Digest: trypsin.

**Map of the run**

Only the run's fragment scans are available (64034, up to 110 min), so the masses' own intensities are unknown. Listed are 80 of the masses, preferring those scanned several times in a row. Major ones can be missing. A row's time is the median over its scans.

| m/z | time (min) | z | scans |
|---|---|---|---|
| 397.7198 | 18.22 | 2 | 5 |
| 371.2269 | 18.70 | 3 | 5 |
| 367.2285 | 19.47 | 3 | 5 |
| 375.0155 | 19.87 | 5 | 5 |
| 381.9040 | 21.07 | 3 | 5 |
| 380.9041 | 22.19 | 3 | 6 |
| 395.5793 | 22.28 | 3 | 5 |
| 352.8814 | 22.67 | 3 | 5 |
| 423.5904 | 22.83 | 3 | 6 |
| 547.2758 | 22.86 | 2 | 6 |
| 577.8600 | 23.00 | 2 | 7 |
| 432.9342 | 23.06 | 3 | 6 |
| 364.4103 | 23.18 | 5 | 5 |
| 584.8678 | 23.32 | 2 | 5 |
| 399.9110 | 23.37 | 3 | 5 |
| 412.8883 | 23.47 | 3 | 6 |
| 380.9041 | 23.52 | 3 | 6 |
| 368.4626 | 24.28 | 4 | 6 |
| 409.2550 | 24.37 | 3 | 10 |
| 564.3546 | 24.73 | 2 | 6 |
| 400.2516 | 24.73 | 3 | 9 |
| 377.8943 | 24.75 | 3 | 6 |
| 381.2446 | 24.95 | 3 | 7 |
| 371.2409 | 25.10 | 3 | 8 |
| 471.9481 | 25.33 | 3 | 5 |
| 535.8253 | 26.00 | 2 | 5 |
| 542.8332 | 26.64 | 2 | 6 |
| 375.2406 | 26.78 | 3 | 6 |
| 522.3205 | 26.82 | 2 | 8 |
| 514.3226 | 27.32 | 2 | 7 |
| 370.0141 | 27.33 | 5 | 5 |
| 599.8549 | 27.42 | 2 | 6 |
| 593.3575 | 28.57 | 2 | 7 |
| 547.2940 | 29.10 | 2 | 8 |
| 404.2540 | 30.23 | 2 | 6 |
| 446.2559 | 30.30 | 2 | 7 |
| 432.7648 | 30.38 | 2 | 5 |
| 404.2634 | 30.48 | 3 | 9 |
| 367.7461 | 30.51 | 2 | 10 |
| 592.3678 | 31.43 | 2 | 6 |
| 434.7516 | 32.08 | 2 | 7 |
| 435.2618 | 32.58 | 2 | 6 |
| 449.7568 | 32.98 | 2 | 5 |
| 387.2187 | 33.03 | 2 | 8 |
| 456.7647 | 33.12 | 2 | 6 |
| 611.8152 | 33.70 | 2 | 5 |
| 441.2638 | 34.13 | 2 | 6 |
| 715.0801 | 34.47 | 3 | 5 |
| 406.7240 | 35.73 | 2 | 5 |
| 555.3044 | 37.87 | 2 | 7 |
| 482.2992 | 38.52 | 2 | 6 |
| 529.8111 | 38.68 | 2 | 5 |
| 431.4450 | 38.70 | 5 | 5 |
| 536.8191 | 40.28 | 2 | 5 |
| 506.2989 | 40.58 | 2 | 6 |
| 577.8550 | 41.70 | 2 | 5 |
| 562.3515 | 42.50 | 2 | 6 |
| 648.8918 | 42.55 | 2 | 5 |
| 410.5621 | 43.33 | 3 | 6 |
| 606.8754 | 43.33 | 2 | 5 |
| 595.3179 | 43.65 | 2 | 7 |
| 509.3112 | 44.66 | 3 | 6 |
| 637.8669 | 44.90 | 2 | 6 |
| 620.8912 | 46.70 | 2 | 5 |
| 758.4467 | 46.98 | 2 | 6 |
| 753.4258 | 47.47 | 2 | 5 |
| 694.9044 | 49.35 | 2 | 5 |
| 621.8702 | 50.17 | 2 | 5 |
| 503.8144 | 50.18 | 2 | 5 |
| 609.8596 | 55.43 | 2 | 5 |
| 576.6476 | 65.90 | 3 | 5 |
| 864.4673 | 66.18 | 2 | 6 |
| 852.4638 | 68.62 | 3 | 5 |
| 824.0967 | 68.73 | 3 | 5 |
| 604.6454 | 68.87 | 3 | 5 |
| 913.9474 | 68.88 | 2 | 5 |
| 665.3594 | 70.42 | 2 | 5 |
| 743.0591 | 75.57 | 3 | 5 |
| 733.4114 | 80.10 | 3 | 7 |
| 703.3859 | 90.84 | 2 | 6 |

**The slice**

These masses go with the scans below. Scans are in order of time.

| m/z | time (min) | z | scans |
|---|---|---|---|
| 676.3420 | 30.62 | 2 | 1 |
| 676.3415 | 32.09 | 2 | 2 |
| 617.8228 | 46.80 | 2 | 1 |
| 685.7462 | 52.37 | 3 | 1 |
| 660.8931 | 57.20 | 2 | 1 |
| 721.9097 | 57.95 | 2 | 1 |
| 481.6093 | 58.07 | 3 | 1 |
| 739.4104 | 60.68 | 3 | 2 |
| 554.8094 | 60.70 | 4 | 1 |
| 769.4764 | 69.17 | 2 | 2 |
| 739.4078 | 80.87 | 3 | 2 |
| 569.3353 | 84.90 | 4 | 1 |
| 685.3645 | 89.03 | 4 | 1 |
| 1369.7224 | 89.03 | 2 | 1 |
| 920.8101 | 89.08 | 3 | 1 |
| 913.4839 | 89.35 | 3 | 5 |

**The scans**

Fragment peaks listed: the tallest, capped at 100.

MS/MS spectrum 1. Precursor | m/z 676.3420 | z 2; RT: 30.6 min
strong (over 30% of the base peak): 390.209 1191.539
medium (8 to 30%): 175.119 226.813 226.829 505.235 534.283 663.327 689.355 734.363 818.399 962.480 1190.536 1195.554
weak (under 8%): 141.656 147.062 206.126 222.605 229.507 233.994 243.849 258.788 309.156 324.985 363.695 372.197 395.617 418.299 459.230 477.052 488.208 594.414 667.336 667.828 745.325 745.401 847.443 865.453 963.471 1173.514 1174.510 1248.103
Ions assigned: y1 at 175.119 | y3-18 at 372.197 | y3 at 390.209 | y4-17 at 488.208 | y4 at 505.235 | b2 at 534.283 | b3 at 663.327 | prec-18^2 at 667.336 | prec-17^2 at 667.828 | y6 at 689.355 | b4 at 734.363 | y7 at 818.399 | b5 at 847.443 | b6 at 962.480
Top candidate: [TMTpro]-NDEALN[Deamidated]SQR (confidence 99%)

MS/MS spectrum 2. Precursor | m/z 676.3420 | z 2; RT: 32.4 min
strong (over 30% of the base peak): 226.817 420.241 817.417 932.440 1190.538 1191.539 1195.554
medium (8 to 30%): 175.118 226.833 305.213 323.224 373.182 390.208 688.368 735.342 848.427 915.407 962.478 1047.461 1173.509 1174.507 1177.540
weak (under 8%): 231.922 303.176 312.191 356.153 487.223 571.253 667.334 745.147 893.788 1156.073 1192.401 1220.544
The same precursor as scan 1, but 2 min later. A modification may sit on another residue here, which would move the fragments between the two sites. Shared peaks include that scan's b6, y1 and y3.
Ions assigned: y1 at 175.118 | y2 at 303.176 | whole tag at 305.213 | y3-17 at 373.182 | y3 at 390.208 | b1 at 420.241 | y4-17 at 487.223 | prec-18^2 at 667.334 | y6 at 688.368 | b4 at 735.342 | y7 at 817.417 | b5 at 848.427 | y8-17 at 915.407 | y8 at 932.440 | b6 at 962.478
Top candidate: [TMTpro]-N[Deamidated]DEALNSQR (confidence 99%)

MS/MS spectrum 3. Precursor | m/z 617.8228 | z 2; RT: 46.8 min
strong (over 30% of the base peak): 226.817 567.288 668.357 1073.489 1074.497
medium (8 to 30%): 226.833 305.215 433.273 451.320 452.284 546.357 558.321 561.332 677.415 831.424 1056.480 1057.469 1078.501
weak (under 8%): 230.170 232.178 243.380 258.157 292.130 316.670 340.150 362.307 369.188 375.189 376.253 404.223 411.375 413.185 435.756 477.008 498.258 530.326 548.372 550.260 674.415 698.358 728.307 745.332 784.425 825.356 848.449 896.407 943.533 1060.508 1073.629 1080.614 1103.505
Ions assigned: y2-18 at 258.157 | whole tag at 305.215 | y3 at 404.223 | b1 at 452.284 | y4-17 at 550.260 | y4 at 567.288 | b3 at 668.357 | b4 at 831.424 | b6 at 1060.508
Top candidate: [TMTpro]-FTDYQTR (confidence 80%)

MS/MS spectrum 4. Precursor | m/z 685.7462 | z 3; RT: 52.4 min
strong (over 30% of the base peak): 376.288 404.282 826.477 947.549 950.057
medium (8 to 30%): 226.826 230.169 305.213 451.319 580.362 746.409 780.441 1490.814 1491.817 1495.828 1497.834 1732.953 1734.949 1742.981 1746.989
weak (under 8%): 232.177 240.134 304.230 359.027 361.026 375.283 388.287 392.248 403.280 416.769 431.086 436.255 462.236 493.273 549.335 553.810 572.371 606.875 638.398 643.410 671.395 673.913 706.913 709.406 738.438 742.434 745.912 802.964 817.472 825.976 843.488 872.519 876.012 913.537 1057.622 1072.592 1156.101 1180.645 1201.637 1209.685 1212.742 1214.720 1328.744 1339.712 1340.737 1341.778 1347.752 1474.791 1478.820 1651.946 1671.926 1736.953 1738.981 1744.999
Ions assigned: int. PAA at 240.134 | whole tag at 305.213 | a1 at 376.288 | b1 at 404.282 | y1 at 451.319 | b3 at 572.371 | y2 at 580.362 | y5^2 at 606.875 | b7^2 at 638.398 | b4 at 643.410 | y6^2 at 671.395 | b8^2 at 673.913 | y7^2 at 706.913 | y3 at 709.406 | b9^2 at 738.438 | y8^2 at 742.434 | y4 at 780.441 | b10^2 at 802.964 | y10-18^2 at 817.472 | y10^2 at 826.477 | b6 at 843.488 | int. PAAAEK[TMTpro] at 872.519 | y5 at 1212.742 | y6 at 1341.778 | y10 at 1651.946
Top candidate: [TMTpro]-VPAAAEK[TMTpro]AEEK[TMTpro] (confidence 99%)

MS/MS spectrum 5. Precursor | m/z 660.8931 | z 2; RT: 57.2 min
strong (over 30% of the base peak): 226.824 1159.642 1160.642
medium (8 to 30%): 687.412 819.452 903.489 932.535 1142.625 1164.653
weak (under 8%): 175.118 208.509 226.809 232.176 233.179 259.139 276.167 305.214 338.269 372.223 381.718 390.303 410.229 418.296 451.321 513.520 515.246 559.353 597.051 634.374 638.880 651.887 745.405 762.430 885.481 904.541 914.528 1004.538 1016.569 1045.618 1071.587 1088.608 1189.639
Ions assigned: y1 at 175.118 | y2-17 at 259.139 | y2 at 276.167 | whole tag at 305.214 | y3-17 at 372.223 | a1 at 390.303 | b1 at 418.296 | y5 at 559.353 | b3 at 634.374 | prec-18^2 at 651.887 | y6 at 687.412 | b4-17 at 745.405 | b4 at 762.430 | b5 at 819.452 | y8-18 at 885.481 | y8 at 903.489 | a6 at 904.541 | b6-18 at 914.528 | b6 at 932.535 | b7 at 1045.618
Top candidate: [TMTpro]-LSEQGLITR (confidence 99%)

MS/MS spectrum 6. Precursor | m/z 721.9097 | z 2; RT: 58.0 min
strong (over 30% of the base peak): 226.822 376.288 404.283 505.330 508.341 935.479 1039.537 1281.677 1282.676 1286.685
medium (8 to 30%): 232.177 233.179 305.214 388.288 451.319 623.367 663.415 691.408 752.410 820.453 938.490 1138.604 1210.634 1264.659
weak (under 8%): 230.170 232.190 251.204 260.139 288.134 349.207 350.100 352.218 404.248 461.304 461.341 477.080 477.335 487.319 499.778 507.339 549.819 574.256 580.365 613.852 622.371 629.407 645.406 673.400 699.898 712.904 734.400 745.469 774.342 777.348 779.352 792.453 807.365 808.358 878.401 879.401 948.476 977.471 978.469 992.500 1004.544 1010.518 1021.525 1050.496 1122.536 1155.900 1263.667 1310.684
Ions assigned: int. TW-28 at 260.139 | int. TW at 288.134 | whole tag at 305.214 | a1 at 376.288 | b1 at 404.283 | y1 at 451.319 | a2 at 477.335 | b2-18 at 487.319 | b2 at 505.330 | y2 at 508.341 | y3 at 623.367 | a3 at 663.415 | b3-18 at 673.400 | b3 at 691.408 | prec-18^2 at 712.904 | y4-18 at 734.400 | y4 at 752.410 | a4 at 792.453 | b4 at 820.453 | b5 at 935.479 | y5 at 938.490 | b6 at 992.500 | y6-18 at 1021.525 | y6 at 1039.537
Top candidate: [TMTpro]-VTWEDGK[TMTpro] (confidence 99%)

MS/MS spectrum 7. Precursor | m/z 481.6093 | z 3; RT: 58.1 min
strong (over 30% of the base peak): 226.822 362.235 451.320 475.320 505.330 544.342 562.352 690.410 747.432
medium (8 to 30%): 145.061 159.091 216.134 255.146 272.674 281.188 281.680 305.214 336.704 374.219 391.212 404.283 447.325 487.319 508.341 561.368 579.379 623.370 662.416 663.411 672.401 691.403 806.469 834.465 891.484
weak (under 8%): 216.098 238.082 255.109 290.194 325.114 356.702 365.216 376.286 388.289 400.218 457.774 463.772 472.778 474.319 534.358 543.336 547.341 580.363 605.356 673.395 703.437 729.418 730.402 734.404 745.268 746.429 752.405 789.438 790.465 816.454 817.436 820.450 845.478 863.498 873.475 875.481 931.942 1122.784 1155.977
The same neutral mass as scan 6, at another charge and at about the same time. The peaks in common include scan 6's b1, b2, b3, b4, y1, y2, y3 and y4.
Ions assigned: imm. W at 159.091 | whole tag at 305.214 | a1 at 376.286 | b1 at 404.283 | y1 at 451.320 | b2-18 at 487.319 | b2 at 505.330 | y2 at 508.341 | y3-18 at 605.356 | y3 at 623.370 | a3 at 663.411 | b3-18 at 673.395 | b3 at 691.403 | y4-18 at 734.404 | y4 at 752.405 | b4 at 820.450
Top candidate: [TMTpro]-VTWEDGK[TMTpro] (confidence 99%)

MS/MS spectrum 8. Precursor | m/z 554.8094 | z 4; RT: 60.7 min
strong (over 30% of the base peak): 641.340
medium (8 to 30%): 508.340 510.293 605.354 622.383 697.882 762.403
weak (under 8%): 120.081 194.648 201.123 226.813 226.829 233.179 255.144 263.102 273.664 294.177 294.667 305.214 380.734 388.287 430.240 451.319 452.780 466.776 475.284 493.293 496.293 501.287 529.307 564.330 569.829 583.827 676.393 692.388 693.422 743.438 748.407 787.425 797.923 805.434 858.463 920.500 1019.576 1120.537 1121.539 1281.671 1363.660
Ions assigned: imm. F at 120.081 | int. FD at 263.102 | whole tag at 305.214 | b4^2 at 380.734 | y1 at 451.319 | b6^2 at 466.776 | b7-18^2 at 501.287 | y2 at 508.340 | b7^2 at 510.293 | b8^2 at 583.827 | y3-17 at 605.354 | y3 at 622.383 | b9^2 at 641.340 | y4-17 at 676.393 | y4 at 693.422 | b10^2 at 697.882 | b4-17 at 743.438 | b11^2 at 762.403 | b12^2 at 797.923 | y5-17 at 805.434 | b7 at 1019.576 | b9 at 1281.671
Top candidate: [TMTpro]-LRGETASFDIEANGK[TMTpro] (confidence 99%)

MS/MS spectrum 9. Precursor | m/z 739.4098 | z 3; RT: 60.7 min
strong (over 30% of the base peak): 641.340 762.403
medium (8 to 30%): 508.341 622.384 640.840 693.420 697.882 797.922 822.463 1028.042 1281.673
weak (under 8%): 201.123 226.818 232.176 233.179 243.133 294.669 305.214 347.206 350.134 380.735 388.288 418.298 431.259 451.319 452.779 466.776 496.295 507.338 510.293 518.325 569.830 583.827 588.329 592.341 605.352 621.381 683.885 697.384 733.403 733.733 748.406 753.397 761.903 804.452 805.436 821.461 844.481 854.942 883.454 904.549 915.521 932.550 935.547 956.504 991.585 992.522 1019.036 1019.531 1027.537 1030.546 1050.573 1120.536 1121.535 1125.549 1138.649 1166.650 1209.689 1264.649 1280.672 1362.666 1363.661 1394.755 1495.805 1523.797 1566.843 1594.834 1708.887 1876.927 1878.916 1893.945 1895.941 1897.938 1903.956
The same neutral mass as scan 8, in a different charge state and at about the same time. Shared peaks include that scan's b9^2, b10^2, b11^2, b12^2, y1, y2, y3 and y4.
Ions assigned: int. IE at 243.133 | whole tag at 305.214 | int. SFD at 350.134 | b4^2 at 380.735 | b1 at 418.298 | b5^2 at 431.259 | y1 at 451.319 | b6^2 at 466.776 | y2 at 508.341 | b7^2 at 510.293 | b8^2 at 583.827 | y3-17 at 605.352 | y3 at 622.384 | b9^2 at 641.340 | y4 at 693.420 | b10^2 at 697.882 | prec-18^3 at 733.403 | prec-17^3 at 733.733 | b11-18^2 at 753.397 | b11^2 at 762.403 | b12^2 at 797.922 | y5-18 at 804.452 | y5-17 at 805.436 | y5 at 822.463 | b5-17 at 844.481 | b13^2 at 854.942 | b14^2 at 883.454 | a6 at 904.549 | b6-17 at 915.521 | b6 at 932.550 | y6 at 935.547 | y7 at 1050.573 | a8 at 1138.649 | b8 at 1166.650 | b9-17 at 1264.649 | b9 at 1281.673 | b10 at 1394.755 | a11 at 1495.805 | b11 at 1523.797 | a12 at 1566.843 | b12 at 1594.834 | b13 at 1708.887
Top candidate: [TMTpro]-LRGETASFDIEANGK[TMTpro] (confidence 99%)

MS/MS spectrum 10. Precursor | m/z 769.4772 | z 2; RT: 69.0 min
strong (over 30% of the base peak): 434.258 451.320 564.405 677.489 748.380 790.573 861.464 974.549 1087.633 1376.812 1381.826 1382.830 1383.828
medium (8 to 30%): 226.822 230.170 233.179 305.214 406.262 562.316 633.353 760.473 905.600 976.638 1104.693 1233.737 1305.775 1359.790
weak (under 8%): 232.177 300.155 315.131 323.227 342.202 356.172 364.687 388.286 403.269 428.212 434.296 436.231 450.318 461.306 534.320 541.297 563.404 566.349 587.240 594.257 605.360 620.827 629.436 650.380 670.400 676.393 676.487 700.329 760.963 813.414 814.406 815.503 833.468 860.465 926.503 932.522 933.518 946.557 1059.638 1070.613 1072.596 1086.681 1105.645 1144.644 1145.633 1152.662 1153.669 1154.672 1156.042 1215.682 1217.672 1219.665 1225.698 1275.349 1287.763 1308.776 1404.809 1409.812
Ions assigned: int. ADL at 300.155 | whole tag at 305.214 | int. QAD at 315.131 | int. DLL at 342.202 | a1 at 406.262 | int. QADL at 428.212 | b1 at 434.258 | y1-17 at 434.296 | y1 at 451.320 | a2 at 534.320 | b2 at 562.316 | y2 at 564.405 | a3 at 605.360 | b3 at 633.353 | y3 at 677.489 | b4 at 748.380 | prec-18^2 at 760.473 | prec-17^2 at 760.963 | y4 at 790.573 | a5 at 833.468 | b5 at 861.464 | y5 at 905.600 | a6 at 946.557 | b6 at 974.549 | y6 at 976.638 | a7 at 1059.638 | b7-17 at 1070.613 | y7-18 at 1086.681 | b7 at 1087.633 | y7 at 1104.693
Top candidate: [TMTpro]-EQADLLLK[TMTpro] (confidence 99%)

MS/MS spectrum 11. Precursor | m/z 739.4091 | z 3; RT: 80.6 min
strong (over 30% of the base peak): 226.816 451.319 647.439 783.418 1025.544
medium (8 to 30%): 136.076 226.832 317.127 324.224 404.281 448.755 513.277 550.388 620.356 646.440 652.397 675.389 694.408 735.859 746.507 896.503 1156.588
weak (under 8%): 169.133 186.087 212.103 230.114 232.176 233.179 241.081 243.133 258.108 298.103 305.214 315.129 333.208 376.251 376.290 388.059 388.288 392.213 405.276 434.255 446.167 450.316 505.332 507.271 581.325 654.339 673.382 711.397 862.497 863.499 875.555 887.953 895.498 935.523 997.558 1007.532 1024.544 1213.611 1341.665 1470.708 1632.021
Ions assigned: imm. Y at 136.076 | int. GQ at 186.087 | int. QE-28 at 230.114 | int. LQ[Deamidated] at 243.133 | int. QE at 258.108 | whole tag at 305.214 | int. GQE at 315.129 | int. MGQ at 317.127 | y3^2 at 324.224 | a1 at 376.290 | b1 at 404.281 | int. Q[Deamidated]MGQ at 446.167 | y1 at 451.319 | b2 at 505.332 | y2 at 550.388 | b3 at 620.356 | y3 at 647.439 | y4 at 746.507 | b4 at 783.418 | y5 at 875.555 | b5 at 896.503 | b6-18 at 1007.532 | b6 at 1025.544 | b7 at 1156.588 | b8 at 1213.611 | b9 at 1341.665 | b10 at 1470.708
Top candidate: [TMTpro]-VTDYLQ[Deamidated]MGQEVPVK[TMTpro] (confidence 99%)

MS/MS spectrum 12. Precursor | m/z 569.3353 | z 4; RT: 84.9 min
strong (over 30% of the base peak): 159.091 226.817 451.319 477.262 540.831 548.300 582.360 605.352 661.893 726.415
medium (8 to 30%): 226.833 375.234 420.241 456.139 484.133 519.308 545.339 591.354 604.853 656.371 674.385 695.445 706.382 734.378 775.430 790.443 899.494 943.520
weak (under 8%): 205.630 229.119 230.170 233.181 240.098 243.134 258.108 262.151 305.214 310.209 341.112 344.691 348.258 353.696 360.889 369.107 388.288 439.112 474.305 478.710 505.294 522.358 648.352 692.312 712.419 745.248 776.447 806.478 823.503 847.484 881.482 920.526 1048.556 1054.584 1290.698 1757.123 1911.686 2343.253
Ions assigned: int. VE at 229.119 | int. EQ-18 at 240.098 | int. EL at 243.134 | int. EQ at 258.108 | whole tag at 305.214 | b1 at 420.241 | y1 at 451.319 | b2 at 519.308 | b4^2 at 540.831 | y2 at 582.360 | b5^2 at 605.352 | b3 at 648.352 | b6^2 at 661.893 | y3 at 695.445 | b7^2 at 726.415 | b8^2 at 790.443 | y4-17 at 806.478 | y4 at 823.503
Top candidate: [TMTpro]-DVEK[TMTpro]ELEQLMK[TMTpro] (confidence 99%)

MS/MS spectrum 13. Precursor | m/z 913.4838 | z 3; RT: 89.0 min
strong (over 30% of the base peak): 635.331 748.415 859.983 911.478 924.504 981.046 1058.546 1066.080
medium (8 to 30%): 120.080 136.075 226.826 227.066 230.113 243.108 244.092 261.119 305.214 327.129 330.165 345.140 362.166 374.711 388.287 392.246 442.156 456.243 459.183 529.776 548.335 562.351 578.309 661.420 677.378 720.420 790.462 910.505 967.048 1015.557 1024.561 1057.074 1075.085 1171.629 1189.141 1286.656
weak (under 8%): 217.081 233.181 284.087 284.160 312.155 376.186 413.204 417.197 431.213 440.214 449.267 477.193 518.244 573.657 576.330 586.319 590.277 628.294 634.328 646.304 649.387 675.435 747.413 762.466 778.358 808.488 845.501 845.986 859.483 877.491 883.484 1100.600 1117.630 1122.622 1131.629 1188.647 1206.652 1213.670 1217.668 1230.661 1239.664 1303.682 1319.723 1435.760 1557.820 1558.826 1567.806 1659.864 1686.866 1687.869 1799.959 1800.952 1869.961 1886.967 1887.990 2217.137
Ions assigned: imm. F at 120.080 | imm. Y at 136.075 | int. DT at 217.081 | int. TQ at 230.113 | y2-18 at 243.108 | y2-17 at 244.092 | y2 at 261.119 | whole tag at 305.214 | int. ELS-18 at 312.155 | int. ELS at 330.165 | y3-17 at 345.140 | y3 at 362.166 | int. FID at 376.186 | b1 at 392.246 | int. STLD at 417.197 | int. ELST at 431.213 | b2 at 449.267 | y4-18 at 459.183 | y4 at 477.193 | int. DK[TMTpro] at 548.335 | int. K[TMTpro]E at 562.351 | b3 at 578.309 | y5 at 590.277 | b4 at 635.331 | int. IDK[TMTpro] at 661.420 | int. K[TMTpro]EL at 675.435 | int. DK[TMTpro]E at 677.378 | a5 at 720.420 | b5 at 748.415 | int. K[TMTpro]ELS at 762.466 | y7 at 778.358 | int. IDK[TMTpro]E at 790.462 | int. FIDK[TMTpro] at 808.488 | b10^2 at 859.983 | a6 at 883.484 | b6 at 911.478 | b11^2 at 924.504 | b12^2 at 981.046 | b13-18^2 at 1015.557 | b13^2 at 1024.561 | b7 at 1058.546 | b14-18^2 at 1066.080 | b14^2 at 1075.085 | b15-18^2 at 1122.622 | b15^2 at 1131.629 | b8 at 1171.629 | b16^2 at 1189.141 | b17-18^2 at 1230.661 | b17^2 at 1239.664 | b9 at 1286.656 | b18^2 at 1303.682 | y10-17 at 1435.760 | y11 at 1567.806
Top candidate: [TMTpro]-SGEGLYFIDK[TMTpro]ELSTLDTQN (confidence 99%)

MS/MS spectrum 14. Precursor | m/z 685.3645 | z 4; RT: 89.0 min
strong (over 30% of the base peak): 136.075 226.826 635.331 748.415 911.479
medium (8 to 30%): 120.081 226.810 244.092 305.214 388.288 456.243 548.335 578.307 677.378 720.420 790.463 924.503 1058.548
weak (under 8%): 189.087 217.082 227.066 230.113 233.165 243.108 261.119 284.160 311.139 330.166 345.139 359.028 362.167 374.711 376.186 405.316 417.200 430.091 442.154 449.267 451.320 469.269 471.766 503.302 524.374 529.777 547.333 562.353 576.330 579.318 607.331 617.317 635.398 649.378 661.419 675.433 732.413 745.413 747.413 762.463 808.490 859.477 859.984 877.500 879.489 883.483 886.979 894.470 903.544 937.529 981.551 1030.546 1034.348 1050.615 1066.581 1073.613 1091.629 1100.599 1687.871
Same neutral mass as scan 13, at another charge and at about the same time. Recurring here: that scan's b4, b5, b6, b7, b10^2, b11^2, y2 and y3.
Ions assigned: imm. F at 120.081 | imm. Y at 136.075 | int. ST at 189.087 | int. DT at 217.082 | int. TQ at 230.113 | y2-18 at 243.108 | y2-17 at 244.092 | y2 at 261.119 | whole tag at 305.214 | int. YF at 311.139 | int. ELS at 330.166 | y3-17 at 345.139 | y3 at 362.167 | int. FID at 376.186 | int. STLD at 417.200 | b2 at 449.267 | int. DK[TMTpro] at 548.335 | int. K[TMTpro]E at 562.353 | b3 at 578.307 | b4-18 at 617.317 | b4 at 635.331 | int. IDK[TMTpro] at 661.419 | int. K[TMTpro]EL at 675.433 | int. DK[TMTpro]E at 677.378 | a5 at 720.420 | b5 at 748.415 | int. K[TMTpro]ELS at 762.463 | int. IDK[TMTpro]E at 790.463 | int. FIDK[TMTpro] at 808.490 | b10^2 at 859.984 | a6 at 883.483 | b6 at 911.479 | b11^2 at 924.503 | a7 at 1030.546 | b7 at 1058.548 | b14-17^2 at 1066.581
Top candidate: [TMTpro]-SGEGLYFIDK[TMTpro]ELSTLDTQN (confidence 99%)

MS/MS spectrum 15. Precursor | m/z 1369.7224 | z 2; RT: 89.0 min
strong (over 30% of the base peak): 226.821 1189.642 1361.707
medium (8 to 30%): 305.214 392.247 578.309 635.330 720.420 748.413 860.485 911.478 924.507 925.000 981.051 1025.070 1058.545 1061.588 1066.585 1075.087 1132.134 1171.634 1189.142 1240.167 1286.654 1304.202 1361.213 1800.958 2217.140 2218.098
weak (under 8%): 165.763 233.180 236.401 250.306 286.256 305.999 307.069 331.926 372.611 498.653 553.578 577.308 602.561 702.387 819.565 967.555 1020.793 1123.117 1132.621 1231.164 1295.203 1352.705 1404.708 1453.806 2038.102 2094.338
Same neutral mass as scan 13, at another charge and at about the same time. The peaks in common include scan 13's b6, b7, b8, b9, b11^2, b12^2, b14^2 and b16^2.
Ions assigned: whole tag at 305.214 | b1 at 392.247 | b3 at 578.309 | b4 at 635.330 | a5 at 720.420 | b5 at 748.413 | b6 at 911.478 | b11^2 at 924.507 | b11^2+i at 925.000 | b12^2 at 981.051 | b7 at 1058.545 | b14-17^2 at 1066.585 | b14^2 at 1075.087 | b15-17^2 at 1123.117 | b8 at 1171.634 | b16^2 at 1189.142 | b17-17^2 at 1231.164 | b9 at 1286.654 | prec-17^2 at 1361.213 | prec-17^2+i at 1361.707
Top candidate: [TMTpro]-SGEGLYFIDK[TMTpro]ELSTLDTQN (confidence 99%)

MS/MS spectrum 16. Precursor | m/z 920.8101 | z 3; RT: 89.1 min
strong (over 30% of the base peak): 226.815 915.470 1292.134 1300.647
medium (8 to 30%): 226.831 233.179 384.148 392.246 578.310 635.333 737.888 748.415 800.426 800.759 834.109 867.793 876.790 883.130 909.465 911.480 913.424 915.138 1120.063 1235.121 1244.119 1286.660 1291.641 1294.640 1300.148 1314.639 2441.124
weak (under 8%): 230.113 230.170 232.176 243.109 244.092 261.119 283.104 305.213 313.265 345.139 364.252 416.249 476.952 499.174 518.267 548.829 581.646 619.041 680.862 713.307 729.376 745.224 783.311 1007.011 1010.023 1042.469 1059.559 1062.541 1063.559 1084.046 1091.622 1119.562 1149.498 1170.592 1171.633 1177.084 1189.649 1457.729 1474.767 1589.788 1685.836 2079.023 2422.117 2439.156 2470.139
Relative to scan 15, the neutral mass is about 21.98 Da heavier. The peaks in common include that scan's b1, b3, b4, b5, b6, b8 and b9.
Ions assigned: y2-18 at 243.109 | y2-17 at 244.092 | y2 at 261.119 | whole tag at 305.213 | y3-17 at 345.139 | a1 at 364.252 | b1 at 392.246 | y4 at 499.174 | b3 at 578.310 | b4 at 635.333 | y6 at 713.307 | y10-17^2 at 729.376 | y10^2 at 737.888 | b5 at 748.415 | y7-17 at 783.311 | b6 at 911.480 | y8 at 913.424 | prec-17^3 at 915.138 | y14^2 at 1007.011 | y9 at 1042.469 | y15^2 at 1063.559 | b8 at 1171.633 | b9 at 1286.660 | y10-17 at 1457.729 | y10 at 1474.767 | y11 at 1589.788
Top candidate: [TMTpro]-SGEGLYFIDK[TMTpro]ELSTLDTQN plus a sodium ion in place of a proton (+21.982 Da), site not determined (confidence 90%)

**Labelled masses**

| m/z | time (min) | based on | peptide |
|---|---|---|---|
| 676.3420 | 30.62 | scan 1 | [TMTpro]-NDEALN[Deamidated]SQR |
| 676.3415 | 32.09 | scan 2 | [TMTpro]-N[Deamidated]DEALNSQR |
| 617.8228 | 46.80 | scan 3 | [TMTpro]-FTDYQTR (uncertain) |
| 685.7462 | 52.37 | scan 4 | [TMTpro]-VPAAAEK[TMTpro]AEEK[TMTpro] |
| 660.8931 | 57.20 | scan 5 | [TMTpro]-LSEQGLITR |
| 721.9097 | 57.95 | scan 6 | [TMTpro]-VTWEDGK[TMTpro] |
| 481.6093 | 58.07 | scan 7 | [TMTpro]-VTWEDGK[TMTpro] |
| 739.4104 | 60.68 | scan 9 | [TMTpro]-LRGETASFDIEANGK[TMTpro] |
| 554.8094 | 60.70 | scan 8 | [TMTpro]-LRGETASFDIEANGK[TMTpro] |
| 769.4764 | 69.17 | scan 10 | [TMTpro]-EQADLLLK[TMTpro] |
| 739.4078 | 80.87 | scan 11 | [TMTpro]-VTDYLQ[Deamidated]MGQEVPVK[TMTpro] |
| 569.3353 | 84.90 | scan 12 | [TMTpro]-DVEK[TMTpro]ELEQLMK[TMTpro] |
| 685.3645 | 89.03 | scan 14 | [TMTpro]-SGEGLYFIDK[TMTpro]ELSTLDTQN |
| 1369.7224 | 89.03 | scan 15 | [TMTpro]-SGEGLYFIDK[TMTpro]ELSTLDTQN |
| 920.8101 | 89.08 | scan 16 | [TMTpro]-SGEGLYFIDK[TMTpro]ELSTLDTQN with a sodium ion in place of a proton (+21.982 Da) (unlocalised) |
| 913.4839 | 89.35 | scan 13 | [TMTpro]-SGEGLYFIDK[TMTpro]ELSTLDTQN |